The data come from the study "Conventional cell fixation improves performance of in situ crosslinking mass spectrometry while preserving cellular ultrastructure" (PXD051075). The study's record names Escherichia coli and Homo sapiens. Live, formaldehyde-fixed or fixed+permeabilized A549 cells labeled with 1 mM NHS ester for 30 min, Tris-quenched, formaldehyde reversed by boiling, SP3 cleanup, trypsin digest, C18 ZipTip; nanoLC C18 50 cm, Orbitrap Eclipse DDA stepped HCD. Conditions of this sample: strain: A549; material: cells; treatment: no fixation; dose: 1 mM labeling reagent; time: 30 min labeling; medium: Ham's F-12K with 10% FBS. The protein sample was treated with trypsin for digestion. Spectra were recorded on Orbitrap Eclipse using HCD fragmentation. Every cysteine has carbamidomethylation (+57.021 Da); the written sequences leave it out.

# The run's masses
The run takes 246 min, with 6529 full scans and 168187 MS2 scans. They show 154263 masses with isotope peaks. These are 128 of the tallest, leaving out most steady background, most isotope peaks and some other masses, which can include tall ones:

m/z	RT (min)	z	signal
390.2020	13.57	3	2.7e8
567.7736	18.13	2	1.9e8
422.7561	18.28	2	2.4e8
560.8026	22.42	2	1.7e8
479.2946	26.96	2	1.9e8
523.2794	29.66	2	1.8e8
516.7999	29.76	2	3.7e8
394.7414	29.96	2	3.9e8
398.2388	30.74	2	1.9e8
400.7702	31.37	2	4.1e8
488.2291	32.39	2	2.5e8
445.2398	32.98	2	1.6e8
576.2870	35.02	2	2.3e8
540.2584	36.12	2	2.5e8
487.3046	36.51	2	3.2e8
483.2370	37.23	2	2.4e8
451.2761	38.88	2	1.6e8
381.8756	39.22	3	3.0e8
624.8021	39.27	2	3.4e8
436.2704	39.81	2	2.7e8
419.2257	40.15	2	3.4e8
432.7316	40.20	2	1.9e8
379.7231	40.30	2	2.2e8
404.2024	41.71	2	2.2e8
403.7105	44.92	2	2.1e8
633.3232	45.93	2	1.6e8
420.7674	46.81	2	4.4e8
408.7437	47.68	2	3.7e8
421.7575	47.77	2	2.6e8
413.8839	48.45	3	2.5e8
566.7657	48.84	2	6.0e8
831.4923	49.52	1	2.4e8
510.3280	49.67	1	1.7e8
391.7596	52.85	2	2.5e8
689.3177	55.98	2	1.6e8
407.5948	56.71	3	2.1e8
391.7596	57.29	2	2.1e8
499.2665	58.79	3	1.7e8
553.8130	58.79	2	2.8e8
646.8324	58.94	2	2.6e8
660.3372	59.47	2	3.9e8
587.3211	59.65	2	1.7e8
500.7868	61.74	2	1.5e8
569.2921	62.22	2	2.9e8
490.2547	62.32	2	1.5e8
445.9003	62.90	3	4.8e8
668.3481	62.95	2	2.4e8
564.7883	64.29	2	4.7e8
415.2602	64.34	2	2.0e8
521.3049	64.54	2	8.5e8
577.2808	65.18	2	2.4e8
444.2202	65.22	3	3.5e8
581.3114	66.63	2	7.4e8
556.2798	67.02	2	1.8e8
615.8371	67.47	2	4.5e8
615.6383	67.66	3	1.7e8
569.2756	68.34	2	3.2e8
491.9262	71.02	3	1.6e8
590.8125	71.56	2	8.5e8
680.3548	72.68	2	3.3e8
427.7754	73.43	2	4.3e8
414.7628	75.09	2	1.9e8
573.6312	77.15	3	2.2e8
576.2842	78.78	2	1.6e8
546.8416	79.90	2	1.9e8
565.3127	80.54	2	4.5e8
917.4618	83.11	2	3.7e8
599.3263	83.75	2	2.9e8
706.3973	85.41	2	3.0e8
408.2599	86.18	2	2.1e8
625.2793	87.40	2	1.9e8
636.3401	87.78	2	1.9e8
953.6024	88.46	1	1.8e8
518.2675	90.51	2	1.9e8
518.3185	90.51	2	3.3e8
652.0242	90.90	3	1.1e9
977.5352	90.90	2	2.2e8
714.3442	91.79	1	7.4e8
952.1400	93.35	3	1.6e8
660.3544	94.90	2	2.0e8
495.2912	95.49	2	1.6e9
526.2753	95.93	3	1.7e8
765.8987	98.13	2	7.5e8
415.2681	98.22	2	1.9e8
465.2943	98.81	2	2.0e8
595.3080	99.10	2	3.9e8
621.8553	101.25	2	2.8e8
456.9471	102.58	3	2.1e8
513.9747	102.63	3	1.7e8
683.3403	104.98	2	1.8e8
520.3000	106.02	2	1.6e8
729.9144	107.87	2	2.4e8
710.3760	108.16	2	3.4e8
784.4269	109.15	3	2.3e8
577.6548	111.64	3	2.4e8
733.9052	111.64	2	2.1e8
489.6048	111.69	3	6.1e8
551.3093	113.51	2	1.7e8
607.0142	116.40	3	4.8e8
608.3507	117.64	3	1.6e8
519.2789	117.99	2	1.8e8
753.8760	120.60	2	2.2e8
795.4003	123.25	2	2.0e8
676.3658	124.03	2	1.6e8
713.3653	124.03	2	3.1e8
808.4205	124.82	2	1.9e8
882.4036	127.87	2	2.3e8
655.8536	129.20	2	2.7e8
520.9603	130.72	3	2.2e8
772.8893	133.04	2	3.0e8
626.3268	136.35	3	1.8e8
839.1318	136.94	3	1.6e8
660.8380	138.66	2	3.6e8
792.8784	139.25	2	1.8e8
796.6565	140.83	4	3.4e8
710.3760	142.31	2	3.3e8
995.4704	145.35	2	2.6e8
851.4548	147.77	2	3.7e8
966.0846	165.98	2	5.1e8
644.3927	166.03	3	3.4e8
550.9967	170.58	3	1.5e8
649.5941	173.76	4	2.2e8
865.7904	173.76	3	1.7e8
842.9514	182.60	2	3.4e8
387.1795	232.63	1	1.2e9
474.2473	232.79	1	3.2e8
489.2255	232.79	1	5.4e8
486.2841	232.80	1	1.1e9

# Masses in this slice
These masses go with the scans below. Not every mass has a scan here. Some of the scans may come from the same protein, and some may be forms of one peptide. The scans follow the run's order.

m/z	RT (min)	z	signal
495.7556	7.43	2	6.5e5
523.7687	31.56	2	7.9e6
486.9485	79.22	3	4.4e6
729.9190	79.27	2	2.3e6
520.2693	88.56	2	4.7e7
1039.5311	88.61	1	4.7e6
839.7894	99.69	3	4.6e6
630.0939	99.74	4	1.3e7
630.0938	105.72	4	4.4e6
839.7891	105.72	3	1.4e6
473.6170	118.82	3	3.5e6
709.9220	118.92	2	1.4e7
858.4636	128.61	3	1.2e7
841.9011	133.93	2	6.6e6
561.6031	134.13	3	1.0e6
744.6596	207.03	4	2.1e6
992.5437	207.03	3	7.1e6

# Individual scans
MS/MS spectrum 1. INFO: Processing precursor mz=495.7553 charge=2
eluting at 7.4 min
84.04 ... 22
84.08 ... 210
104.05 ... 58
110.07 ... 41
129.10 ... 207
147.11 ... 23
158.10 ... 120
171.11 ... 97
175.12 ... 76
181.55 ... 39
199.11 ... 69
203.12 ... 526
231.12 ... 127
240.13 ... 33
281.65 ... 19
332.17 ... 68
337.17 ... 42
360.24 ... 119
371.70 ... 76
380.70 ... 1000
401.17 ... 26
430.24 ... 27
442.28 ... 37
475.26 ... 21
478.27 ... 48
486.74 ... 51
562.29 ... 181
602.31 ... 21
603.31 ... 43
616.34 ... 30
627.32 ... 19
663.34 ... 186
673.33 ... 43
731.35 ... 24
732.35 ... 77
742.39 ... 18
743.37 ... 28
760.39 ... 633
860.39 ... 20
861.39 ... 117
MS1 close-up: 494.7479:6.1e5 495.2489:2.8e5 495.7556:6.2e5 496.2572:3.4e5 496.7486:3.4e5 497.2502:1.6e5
Assignments:
175.12  y1+ +R
360.24  y3+ +KG
475.26  y4+ +D
562.29  y5+ +S
281.65  y5++
663.34  y6+ +T
332.17  y6++
760.39  y7+ +P
380.70  y7++
430.24  y8++ +V
231.12  b2+ +MV
742.39  y7-H2O+
743.37  y7-NH3+
371.70  y7-H2O++
203.12  a2+
171.11  int PT-CO
199.11  int PT
401.17  int PTSD
84.08  imm K-NH3
104.05  imm M
Call: MVPTSDKGR
Match confidence: confident, 99%
Alternatives: none close
Source protein: Elongation factor 2 (EEF2, P13639)

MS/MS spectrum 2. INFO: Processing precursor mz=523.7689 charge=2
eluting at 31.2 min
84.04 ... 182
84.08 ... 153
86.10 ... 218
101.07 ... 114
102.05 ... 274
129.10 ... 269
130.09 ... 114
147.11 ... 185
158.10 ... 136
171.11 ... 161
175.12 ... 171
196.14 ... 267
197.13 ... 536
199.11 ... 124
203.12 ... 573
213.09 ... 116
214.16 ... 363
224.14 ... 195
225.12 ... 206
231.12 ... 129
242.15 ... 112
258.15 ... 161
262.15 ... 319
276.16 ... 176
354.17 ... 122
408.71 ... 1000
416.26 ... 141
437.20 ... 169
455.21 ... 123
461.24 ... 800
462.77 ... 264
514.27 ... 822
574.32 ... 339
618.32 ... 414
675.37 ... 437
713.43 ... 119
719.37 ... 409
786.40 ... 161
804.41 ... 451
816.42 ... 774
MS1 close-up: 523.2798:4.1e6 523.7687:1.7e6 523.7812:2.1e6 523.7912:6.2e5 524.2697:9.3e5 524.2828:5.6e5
Compared with scan 1, the neutral mass is about 56.03 Da heavier. The peaks in common include scan 1's b2+ and y1+. Shifted by that mass, divided by the ion's charge: scan 1's y3+ to 416.26, y5+ to 618.32, y6+ to 719.37, y7+ to 816.42, y7++ to 408.71.
Assignments:
175.12  y1+ +R
416.26  y3+ +K(prop)G
618.32  y5+ +SD
719.37  y6+ +T
816.42  y7+ +P
408.71  y7++
231.12  b2+ +MV
203.12  a2+
Call: MVPTSDK(prop)GR
Match confidence: probable, 90%
Alternatives: none close
Source protein: Elongation factor 2 (EEF2, P13639)

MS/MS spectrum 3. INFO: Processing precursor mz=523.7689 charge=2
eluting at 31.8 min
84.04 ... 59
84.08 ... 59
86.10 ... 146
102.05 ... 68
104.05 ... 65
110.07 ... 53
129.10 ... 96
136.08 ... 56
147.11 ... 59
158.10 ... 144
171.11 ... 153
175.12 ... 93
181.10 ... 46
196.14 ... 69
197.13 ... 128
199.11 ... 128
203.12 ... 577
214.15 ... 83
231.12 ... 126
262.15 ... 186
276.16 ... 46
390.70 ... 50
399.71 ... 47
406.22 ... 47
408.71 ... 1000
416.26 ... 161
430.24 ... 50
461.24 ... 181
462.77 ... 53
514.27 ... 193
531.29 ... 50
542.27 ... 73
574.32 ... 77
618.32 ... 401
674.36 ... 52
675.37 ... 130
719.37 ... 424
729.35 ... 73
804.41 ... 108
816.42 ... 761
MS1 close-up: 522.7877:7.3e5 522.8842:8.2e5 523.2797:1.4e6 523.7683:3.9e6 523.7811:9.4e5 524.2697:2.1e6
Same precursor as scan 2. Shared peaks include scan 2's b2+, y1+, y3+, y5+, y6+, y7+ and y7++.
Assignments:
175.12  y1+ +R
416.26  y3+ +K(prop)G
531.29  y4+ +D
618.32  y5+ +S
719.37  y6+ +T
816.42  y7+ +P
408.71  y7++
231.12  b2+ +MV
399.71  y7-H2O++
203.12  a2+
171.11  int PT-CO
181.10  int PT-H2O
197.13  int VP
199.11  int PT
104.05  imm M
Call: MVPTSDK(prop)GR
Match confidence: probable, 90%
Alternatives: none close
Source protein: Elongation factor 2 (EEF2, P13639)

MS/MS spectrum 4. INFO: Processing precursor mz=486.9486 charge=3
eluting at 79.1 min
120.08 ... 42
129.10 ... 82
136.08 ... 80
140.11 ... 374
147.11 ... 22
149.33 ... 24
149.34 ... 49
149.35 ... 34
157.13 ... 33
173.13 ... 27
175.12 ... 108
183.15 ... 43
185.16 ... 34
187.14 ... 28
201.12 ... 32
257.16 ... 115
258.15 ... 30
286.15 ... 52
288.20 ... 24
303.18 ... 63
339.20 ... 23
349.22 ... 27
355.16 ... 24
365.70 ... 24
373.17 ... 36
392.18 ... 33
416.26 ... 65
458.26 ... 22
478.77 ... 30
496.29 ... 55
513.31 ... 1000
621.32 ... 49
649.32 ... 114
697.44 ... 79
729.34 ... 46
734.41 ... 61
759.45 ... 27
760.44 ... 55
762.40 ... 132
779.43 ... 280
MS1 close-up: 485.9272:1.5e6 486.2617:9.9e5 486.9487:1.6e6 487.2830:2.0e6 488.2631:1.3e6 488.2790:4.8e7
Assignments:
175.12  y1+ +R
303.18  y2+ +Q
416.26  y3+ +I
513.31  y4+ +P
257.16  y4++
697.44  y5+ +K(prop)
349.22  y5++
258.15  b2+ +KE
373.17  b3+ +D
649.32  b5+ +LY
762.40  b6+ +L
286.15  y2-NH3+
496.29  y4-NH3+
355.16  b3-H2O+
621.32  a5+
734.41  a6+
339.20  int PIQ
392.18  int DLY
136.08  imm Y
Call: KEDLYLK(prop)PIQR
Match confidence: probable, 90%
Alternatives: none close
Source protein: Elongation factor 2 (EEF2, P13639)

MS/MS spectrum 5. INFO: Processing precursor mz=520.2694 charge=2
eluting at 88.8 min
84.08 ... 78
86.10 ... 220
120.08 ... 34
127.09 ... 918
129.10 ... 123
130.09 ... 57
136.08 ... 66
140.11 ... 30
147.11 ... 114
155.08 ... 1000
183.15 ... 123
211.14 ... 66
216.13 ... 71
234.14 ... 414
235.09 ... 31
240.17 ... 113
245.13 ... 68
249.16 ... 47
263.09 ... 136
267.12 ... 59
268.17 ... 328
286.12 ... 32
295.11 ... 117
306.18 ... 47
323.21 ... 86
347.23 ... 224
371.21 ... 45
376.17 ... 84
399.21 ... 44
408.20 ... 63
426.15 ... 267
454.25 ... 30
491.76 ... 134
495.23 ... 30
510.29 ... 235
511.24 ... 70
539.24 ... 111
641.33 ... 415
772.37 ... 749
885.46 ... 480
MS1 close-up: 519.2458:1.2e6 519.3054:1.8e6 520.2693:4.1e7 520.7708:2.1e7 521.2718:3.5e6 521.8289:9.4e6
Assignments:
147.11  y1+ +K
234.14  y2+ +S
347.23  y3+ +I
510.29  y4+ +Y
641.33  y5+ +M
772.37  y6+ +M
885.46  y7+ +L
491.76  y8++ +P
155.08  b2+ +GP
268.17  b3+ +L
399.21  b4+ +M
129.10  y1-H2O+
130.09  y1-NH3+
216.13  y2-H2O+
127.09  a2+
240.17  a3+
371.21  a4+
183.15  int PL-CO
211.14  int PL
235.09  int MM-CO
245.13  int LM
263.09  int MM
267.12  int MY-CO
295.11  int MY
376.17  int LMM
408.20  int MYI
426.15  int MMY
495.23  int MYIS
539.24  int LMMY
84.08  imm K-NH3
86.10  imm L/I
136.08  imm Y
Call: GPLMMYISK
Match confidence: confident, 99%
Alternatives: none close
Source protein: Elongation factor 2 (EEF2, P13639)

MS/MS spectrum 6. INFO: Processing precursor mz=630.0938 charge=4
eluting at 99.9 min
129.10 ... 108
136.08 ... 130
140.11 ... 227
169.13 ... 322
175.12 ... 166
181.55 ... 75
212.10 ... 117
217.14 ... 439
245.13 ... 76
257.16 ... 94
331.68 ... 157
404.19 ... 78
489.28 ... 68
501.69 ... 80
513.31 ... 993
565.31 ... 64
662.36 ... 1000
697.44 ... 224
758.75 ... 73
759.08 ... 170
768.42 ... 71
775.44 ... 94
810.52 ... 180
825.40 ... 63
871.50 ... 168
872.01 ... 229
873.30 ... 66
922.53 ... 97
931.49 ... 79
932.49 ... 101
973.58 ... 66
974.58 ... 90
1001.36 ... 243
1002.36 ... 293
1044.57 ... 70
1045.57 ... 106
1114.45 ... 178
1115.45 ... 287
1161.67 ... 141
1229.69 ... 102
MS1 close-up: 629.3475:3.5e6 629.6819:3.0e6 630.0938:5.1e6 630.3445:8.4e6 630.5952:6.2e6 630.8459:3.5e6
Assignments:
175.12  y1+ +R
513.31  y4+ +PIQ
257.16  y4++
697.44  y5+ +K(prop)
810.52  y6+ +L
973.58  y7+ +Y
245.13  b2+ +IM
217.14  a2+
136.08  imm Y
Call: IMGPNYTPGKKEDLYLK(prop)PIQR
Match confidence: possible, 40%
Alternatives: none close
Source protein: Elongation factor 2 (EEF2, P13639), if the peptide is right

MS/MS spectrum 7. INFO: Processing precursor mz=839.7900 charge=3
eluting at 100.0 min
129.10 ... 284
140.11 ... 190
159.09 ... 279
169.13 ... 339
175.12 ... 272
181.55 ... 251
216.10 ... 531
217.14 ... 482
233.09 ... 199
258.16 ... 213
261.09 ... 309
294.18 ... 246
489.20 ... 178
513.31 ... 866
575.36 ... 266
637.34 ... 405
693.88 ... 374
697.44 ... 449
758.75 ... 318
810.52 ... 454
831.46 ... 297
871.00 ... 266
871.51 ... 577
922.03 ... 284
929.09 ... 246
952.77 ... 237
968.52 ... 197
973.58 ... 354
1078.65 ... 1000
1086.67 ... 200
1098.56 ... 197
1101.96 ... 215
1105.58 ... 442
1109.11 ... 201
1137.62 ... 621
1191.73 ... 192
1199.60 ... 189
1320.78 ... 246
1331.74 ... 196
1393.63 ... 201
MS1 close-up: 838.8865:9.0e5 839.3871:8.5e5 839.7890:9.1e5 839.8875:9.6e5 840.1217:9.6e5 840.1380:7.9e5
Assignments:
175.12  y1+ +R
513.31  y4+ +PIQ
697.44  y5+ +K(prop)
810.52  y6+ +L
973.58  y7+ +Y
1086.67  y8+ +L
871.00  y14++
217.14  a2+
Call: IMGPNYTPGKKEDLYLK(prop)PIQR
Match confidence: possible, 40%
Alternatives: none close
Source protein: Elongation factor 2 (EEF2, P13639), if the peptide is right

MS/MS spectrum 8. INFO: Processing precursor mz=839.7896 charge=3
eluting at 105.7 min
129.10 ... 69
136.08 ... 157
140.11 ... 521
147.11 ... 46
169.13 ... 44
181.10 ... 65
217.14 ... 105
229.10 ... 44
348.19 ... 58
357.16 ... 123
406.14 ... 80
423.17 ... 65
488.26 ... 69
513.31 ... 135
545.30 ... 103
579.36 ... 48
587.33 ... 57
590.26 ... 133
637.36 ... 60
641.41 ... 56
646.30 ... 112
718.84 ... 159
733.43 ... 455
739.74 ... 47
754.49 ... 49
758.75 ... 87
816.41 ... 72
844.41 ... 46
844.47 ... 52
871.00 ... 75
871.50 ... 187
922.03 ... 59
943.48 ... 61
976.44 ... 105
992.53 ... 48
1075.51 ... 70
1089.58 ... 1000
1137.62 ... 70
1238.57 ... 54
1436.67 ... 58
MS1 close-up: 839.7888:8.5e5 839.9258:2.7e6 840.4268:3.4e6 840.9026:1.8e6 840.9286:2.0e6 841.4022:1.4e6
Assignments:
513.31  y4+
641.41  y5+ +K
754.49  y6+ +L
871.00  y14++
217.14  a2+
136.08  imm Y
Call: IMGPNYTPGKK(prop)EDLYLKPIQR
Match confidence: unlikely, 20%
Alternatives: IMGPNYTPGK(prop)KEDLYLKPIQR - unlikely, 15%
Source protein: Elongation factor 2 (EEF2, P13639), if the peptide is right

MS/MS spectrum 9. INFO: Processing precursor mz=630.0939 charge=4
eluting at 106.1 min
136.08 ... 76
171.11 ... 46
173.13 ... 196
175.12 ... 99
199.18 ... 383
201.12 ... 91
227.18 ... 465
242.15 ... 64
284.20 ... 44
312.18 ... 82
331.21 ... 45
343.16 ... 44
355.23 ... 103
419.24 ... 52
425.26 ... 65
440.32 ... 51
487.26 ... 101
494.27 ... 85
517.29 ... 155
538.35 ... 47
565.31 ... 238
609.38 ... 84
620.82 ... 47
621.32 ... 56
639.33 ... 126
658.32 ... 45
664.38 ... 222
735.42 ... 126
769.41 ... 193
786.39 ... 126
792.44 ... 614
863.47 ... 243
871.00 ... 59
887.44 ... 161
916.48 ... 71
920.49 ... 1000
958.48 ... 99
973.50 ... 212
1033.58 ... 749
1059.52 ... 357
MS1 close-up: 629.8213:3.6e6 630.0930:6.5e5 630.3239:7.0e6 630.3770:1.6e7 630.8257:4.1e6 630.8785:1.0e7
Assignments: none
Call: unidentified

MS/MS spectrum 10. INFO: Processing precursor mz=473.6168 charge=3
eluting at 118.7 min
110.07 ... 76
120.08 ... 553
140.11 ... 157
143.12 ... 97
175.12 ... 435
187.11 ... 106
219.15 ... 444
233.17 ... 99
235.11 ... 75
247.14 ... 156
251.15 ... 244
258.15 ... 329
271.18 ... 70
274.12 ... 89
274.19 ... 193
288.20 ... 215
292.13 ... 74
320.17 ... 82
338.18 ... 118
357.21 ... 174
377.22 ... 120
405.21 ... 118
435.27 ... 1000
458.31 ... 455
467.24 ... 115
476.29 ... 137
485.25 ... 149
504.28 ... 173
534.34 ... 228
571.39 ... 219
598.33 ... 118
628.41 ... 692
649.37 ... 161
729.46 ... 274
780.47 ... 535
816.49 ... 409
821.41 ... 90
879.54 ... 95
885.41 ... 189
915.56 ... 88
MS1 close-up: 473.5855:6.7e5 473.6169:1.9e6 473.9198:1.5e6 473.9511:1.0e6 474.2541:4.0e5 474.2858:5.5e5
Assignments:
175.12  y1+ +R
274.19  y2+ +V
458.31  y3+ +K(prop)
571.39  y4+ +L
628.41  y5+ +G
729.46  y6+ +T
816.49  y7+ +S
915.56  y8+ +V
247.14  b2+ +VF
504.28  b5+ +SGL
219.15  a2+
476.29  a5+
187.11  int VS
235.11  int FS
258.15  int SGL
274.12  int FSG-H2O
292.13  int FSG
357.21  int SGLV
405.21  int FSGL
120.08  imm F
Call: VFSGLVSTGLK(prop)VR
Match confidence: probable, 90%
Alternatives: none close
Source protein: Elongation factor 2 (EEF2, P13639)

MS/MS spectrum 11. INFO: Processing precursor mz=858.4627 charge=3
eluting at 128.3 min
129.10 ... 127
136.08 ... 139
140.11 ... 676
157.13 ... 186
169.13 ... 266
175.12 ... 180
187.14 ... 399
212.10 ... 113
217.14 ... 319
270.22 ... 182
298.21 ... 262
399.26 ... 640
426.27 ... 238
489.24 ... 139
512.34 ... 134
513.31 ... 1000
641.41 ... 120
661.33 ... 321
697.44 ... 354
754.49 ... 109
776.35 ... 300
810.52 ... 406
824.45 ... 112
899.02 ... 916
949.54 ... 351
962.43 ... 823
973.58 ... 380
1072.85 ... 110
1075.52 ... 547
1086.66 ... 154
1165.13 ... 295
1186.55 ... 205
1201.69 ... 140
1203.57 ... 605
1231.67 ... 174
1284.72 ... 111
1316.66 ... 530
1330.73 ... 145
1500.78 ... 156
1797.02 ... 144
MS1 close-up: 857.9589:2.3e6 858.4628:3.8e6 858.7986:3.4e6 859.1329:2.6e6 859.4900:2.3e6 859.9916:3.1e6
Assignments:
175.12  y1+ +R
513.31  y4+ +PIQ
697.44  y5+ +K(prop)
810.52  y6+ +L
973.58  y7+ +Y
1086.66  y8+ +L
1201.69  y9+ +D
1330.73  y10+ +E
1797.02  y14+
899.02  y14++
949.54  y15++ +T
1165.13  y19++
217.14  a2+
136.08  imm Y
Call: IMGPNYTPGKK(prop)EDLYLK(prop)PIQR
Match confidence: possible, 45%
Alternatives: IMGPNYTPGK(prop)KEDLYLK(prop)PIQR - possible, 40%
Source protein: Elongation factor 2 (EEF2, P13639)

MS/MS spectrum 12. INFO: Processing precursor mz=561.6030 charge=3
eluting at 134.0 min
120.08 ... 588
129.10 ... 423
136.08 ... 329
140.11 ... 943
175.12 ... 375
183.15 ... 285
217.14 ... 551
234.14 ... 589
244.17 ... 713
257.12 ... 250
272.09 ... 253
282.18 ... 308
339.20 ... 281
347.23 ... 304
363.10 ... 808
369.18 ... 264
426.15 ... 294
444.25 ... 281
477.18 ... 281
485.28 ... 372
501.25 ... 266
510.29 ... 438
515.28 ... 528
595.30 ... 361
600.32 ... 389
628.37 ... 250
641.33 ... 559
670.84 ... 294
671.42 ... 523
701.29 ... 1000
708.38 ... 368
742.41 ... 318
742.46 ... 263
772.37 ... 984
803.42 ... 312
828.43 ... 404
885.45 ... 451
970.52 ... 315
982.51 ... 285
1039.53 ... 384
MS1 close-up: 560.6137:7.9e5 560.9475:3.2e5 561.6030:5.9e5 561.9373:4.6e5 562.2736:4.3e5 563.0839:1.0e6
Against scan 5, the neutral mass is about 643.26 Da heavier. Recurring here: scan 5's y2+, y3+, y4+, y5+, y6+ and y7+.
Assignments:
234.14  y2+ +SK
347.23  y3+ +I
510.29  y4+ +Y
641.33  y5+ +M
772.37  y6+ +M
885.45  y7+ +L
982.51  y8+ +P
1039.53  y9+ +G
363.10  b3+ +SCD
701.29  b6+ +PK(prop)G
129.10  y1-H2O+
339.20  int PK(prop)G
426.15  int MMY
136.08  imm Y
Call: SCDPK(prop)GPLMMYISK
Match confidence: probable, 90%
Alternatives: none close
Source protein: Elongation factor 2 (EEF2, P13639)

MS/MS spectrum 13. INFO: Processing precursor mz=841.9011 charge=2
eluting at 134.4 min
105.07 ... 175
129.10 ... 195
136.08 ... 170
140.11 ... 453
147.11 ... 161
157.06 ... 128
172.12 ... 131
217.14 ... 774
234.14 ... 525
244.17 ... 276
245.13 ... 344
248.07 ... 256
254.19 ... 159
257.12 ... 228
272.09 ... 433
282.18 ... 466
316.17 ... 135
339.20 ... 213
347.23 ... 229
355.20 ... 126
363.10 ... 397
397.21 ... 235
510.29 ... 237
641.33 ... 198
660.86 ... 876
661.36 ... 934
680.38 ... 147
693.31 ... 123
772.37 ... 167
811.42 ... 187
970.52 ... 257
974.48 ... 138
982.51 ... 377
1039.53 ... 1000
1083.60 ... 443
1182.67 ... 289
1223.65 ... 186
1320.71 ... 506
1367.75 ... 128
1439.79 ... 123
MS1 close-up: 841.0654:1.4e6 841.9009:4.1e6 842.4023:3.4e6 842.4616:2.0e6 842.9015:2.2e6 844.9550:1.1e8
The same neutral mass as scan 12, at another charge and at about the same time. The peaks in common include scan 12's b3+, y2+, y3+, y4+, y5+, y6+, y8+ and y9+.
Assignments:
147.11  y1+ +K
234.14  y2+ +S
347.23  y3+ +I
510.29  y4+ +Y
641.33  y5+ +M
772.37  y6+ +M
982.51  y8+ +PL
1039.53  y9+ +G
1223.65  y10+ +K(prop)
1320.71  y11+ +P
660.86  y11++
248.07  b2+ +SC
363.10  b3+ +D
129.10  y1-H2O+
217.14  int LM-CO
245.13  int LM
254.19  int PK(prop)-CO
282.18  int PK(prop)
339.20  int PK(prop)G
397.21  int DPK(prop)
680.38  int PK(prop)GPLM
136.08  imm Y
661.36  y11++ 13C
Call: SCDPK(prop)GPLMMYISK
Match confidence: probable, 90%
Alternatives: none close
Source protein: Elongation factor 2 (EEF2, P13639)

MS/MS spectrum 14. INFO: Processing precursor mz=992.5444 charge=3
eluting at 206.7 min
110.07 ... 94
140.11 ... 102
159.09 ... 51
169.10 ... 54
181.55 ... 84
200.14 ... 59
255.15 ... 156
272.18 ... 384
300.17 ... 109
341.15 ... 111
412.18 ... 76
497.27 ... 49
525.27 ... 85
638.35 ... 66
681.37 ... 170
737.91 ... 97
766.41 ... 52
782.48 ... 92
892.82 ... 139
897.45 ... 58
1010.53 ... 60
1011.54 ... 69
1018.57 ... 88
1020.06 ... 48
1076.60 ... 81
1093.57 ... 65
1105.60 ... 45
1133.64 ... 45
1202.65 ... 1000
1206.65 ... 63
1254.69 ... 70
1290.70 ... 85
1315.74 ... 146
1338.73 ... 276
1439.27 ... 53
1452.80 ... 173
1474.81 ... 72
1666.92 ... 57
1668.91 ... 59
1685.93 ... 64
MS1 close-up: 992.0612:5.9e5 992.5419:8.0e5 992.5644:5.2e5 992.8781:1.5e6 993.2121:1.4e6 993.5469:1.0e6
Assignments:
1018.57  y8+
1105.60  y9+ +S
1202.65  y10+ +P
1315.74  y11+ +L
1452.80  y12+ +H
1666.92  y14+ +TI
1020.06  y17++ +QMI
1076.60  y18++ +L
1254.69  y22++
1338.73  y24++ +PA
892.82  y24+++
300.17  b2+ +WL
1011.54  y17-NH3++
272.18  a2+
169.10  int PA
341.15  int PAGD
412.18  int PAGDA
497.27  int PVTAQ
525.27  int PAGDAL
110.07  imm H
159.09  imm W
Call: WLPAGDALLQMITIHLPSPVTAQK(prop)YR
Match confidence: unlikely, 25%
Alternatives: none close
Source protein: Elongation factor 2 (EEF2, P13639), if the peptide is right

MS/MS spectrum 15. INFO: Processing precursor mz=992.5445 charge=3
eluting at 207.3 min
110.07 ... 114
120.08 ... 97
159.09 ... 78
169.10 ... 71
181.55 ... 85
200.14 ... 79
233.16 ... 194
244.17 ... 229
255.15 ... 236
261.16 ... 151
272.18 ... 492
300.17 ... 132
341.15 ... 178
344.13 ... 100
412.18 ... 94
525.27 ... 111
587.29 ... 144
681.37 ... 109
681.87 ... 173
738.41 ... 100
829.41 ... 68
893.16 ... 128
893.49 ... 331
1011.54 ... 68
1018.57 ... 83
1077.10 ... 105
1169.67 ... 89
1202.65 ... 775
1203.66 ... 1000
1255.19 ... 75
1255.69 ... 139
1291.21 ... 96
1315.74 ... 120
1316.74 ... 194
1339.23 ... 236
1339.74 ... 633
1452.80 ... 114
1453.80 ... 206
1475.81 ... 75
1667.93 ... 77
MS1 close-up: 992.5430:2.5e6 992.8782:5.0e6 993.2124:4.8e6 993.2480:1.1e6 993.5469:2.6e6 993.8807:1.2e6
Assignments:
1018.57  y8+
1202.65  y10+ +PS
1315.74  y11+ +L
1452.80  y12+ +H
300.17  b2+ +WL
1011.54  y17-NH3++
272.18  a2+
341.15  int PAGD
412.18  int PAGDA
525.27  int PAGDAL
110.07  imm H
159.09  imm W
1203.66  y10+ 13C
Call: WLPAGDALLQMITIHLPSPVTAQK(prop)YR
Match confidence: unlikely, 30%
Alternatives: none close
Source protein: Elongation factor 2 (EEF2, P13639), if the peptide is right

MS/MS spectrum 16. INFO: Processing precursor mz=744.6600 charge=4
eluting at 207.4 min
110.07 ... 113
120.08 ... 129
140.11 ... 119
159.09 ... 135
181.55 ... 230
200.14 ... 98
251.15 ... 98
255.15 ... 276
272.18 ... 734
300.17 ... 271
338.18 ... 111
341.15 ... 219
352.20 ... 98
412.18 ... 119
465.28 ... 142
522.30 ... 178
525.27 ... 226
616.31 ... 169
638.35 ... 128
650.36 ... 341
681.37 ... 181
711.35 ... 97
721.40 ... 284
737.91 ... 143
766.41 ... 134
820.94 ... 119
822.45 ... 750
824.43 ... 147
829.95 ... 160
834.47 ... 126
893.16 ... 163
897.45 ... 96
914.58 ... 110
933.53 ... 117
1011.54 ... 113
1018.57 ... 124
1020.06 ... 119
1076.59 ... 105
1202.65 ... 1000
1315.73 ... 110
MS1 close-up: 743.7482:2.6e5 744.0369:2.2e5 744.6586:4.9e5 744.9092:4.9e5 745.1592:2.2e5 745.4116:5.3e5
Assignments:
338.18  y2+ +YR
522.30  y3+ +K(prop)
650.36  y4+ +Q
721.40  y5+ +A
822.45  y6+ +T
1018.57  y8+ +PV
1202.65  y10+ +PS
1315.73  y11+ +L
1020.06  y17++
1076.59  y18++ +L
300.17  b2+ +WL
711.35  b7+
824.43  b8+ +L
1011.54  y17-NH3++
272.18  a2+
251.15  int IH
341.15  int PAGD
352.20  int TIH
412.18  int PAGDA
465.28  int ITIH
525.27  int PAGDAL
110.07  imm H
159.09  imm W
Call: WLPAGDALLQMITIHLPSPVTAQK(prop)YR
Match confidence: possible, 40%
Alternatives: none close
Source protein: Elongation factor 2 (EEF2, P13639), if the peptide is right

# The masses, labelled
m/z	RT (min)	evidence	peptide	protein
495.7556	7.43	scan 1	MVPTSDKGR	EEF2
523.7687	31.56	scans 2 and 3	MVPTSDK(prop)GR	EEF2
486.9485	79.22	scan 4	KEDLYLK(prop)PIQR	EEF2
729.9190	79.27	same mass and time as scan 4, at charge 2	KEDLYLK(prop)PIQR	EEF2
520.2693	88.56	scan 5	GPLMMYISK	EEF2
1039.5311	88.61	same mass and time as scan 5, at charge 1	GPLMMYISK	EEF2
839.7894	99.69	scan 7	IMGPNYTPGKKEDLYLK(prop)PIQR (only a guess)	EEF2, if the peptide is right
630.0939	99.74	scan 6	IMGPNYTPGKKEDLYLK(prop)PIQR (only a guess)	EEF2, if the peptide is right
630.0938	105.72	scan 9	no label	-
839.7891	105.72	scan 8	IMGPNYTPGKK(prop)EDLYLKPIQR (only a guess)	EEF2, if the peptide is right
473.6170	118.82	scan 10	VFSGLVSTGLK(prop)VR	EEF2
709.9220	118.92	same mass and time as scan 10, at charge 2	VFSGLVSTGLK(prop)VR	EEF2
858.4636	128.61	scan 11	IMGPNYTPGKK(prop)EDLYLK(prop)PIQR (site uncertain)	EEF2
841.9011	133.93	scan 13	SCDPK(prop)GPLMMYISK	EEF2
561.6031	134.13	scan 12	SCDPK(prop)GPLMMYISK	EEF2
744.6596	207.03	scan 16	WLPAGDALLQMITIHLPSPVTAQK(prop)YR (only a guess)	EEF2, if the peptide is right
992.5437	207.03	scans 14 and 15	WLPAGDALLQMITIHLPSPVTAQK(prop)YR (only a guess)	EEF2, if the peptide is right

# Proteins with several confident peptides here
- Scans 1, 2, 3, 4, 5, 10, 11, 12 and 13: 6 peptides of Elongation factor 2 (EEF2, P13639). These scans cover residues 387-409 and 416-449 of its 858 residues. Scans 6, 7, 8, 14, 15 and 16 may belong here too.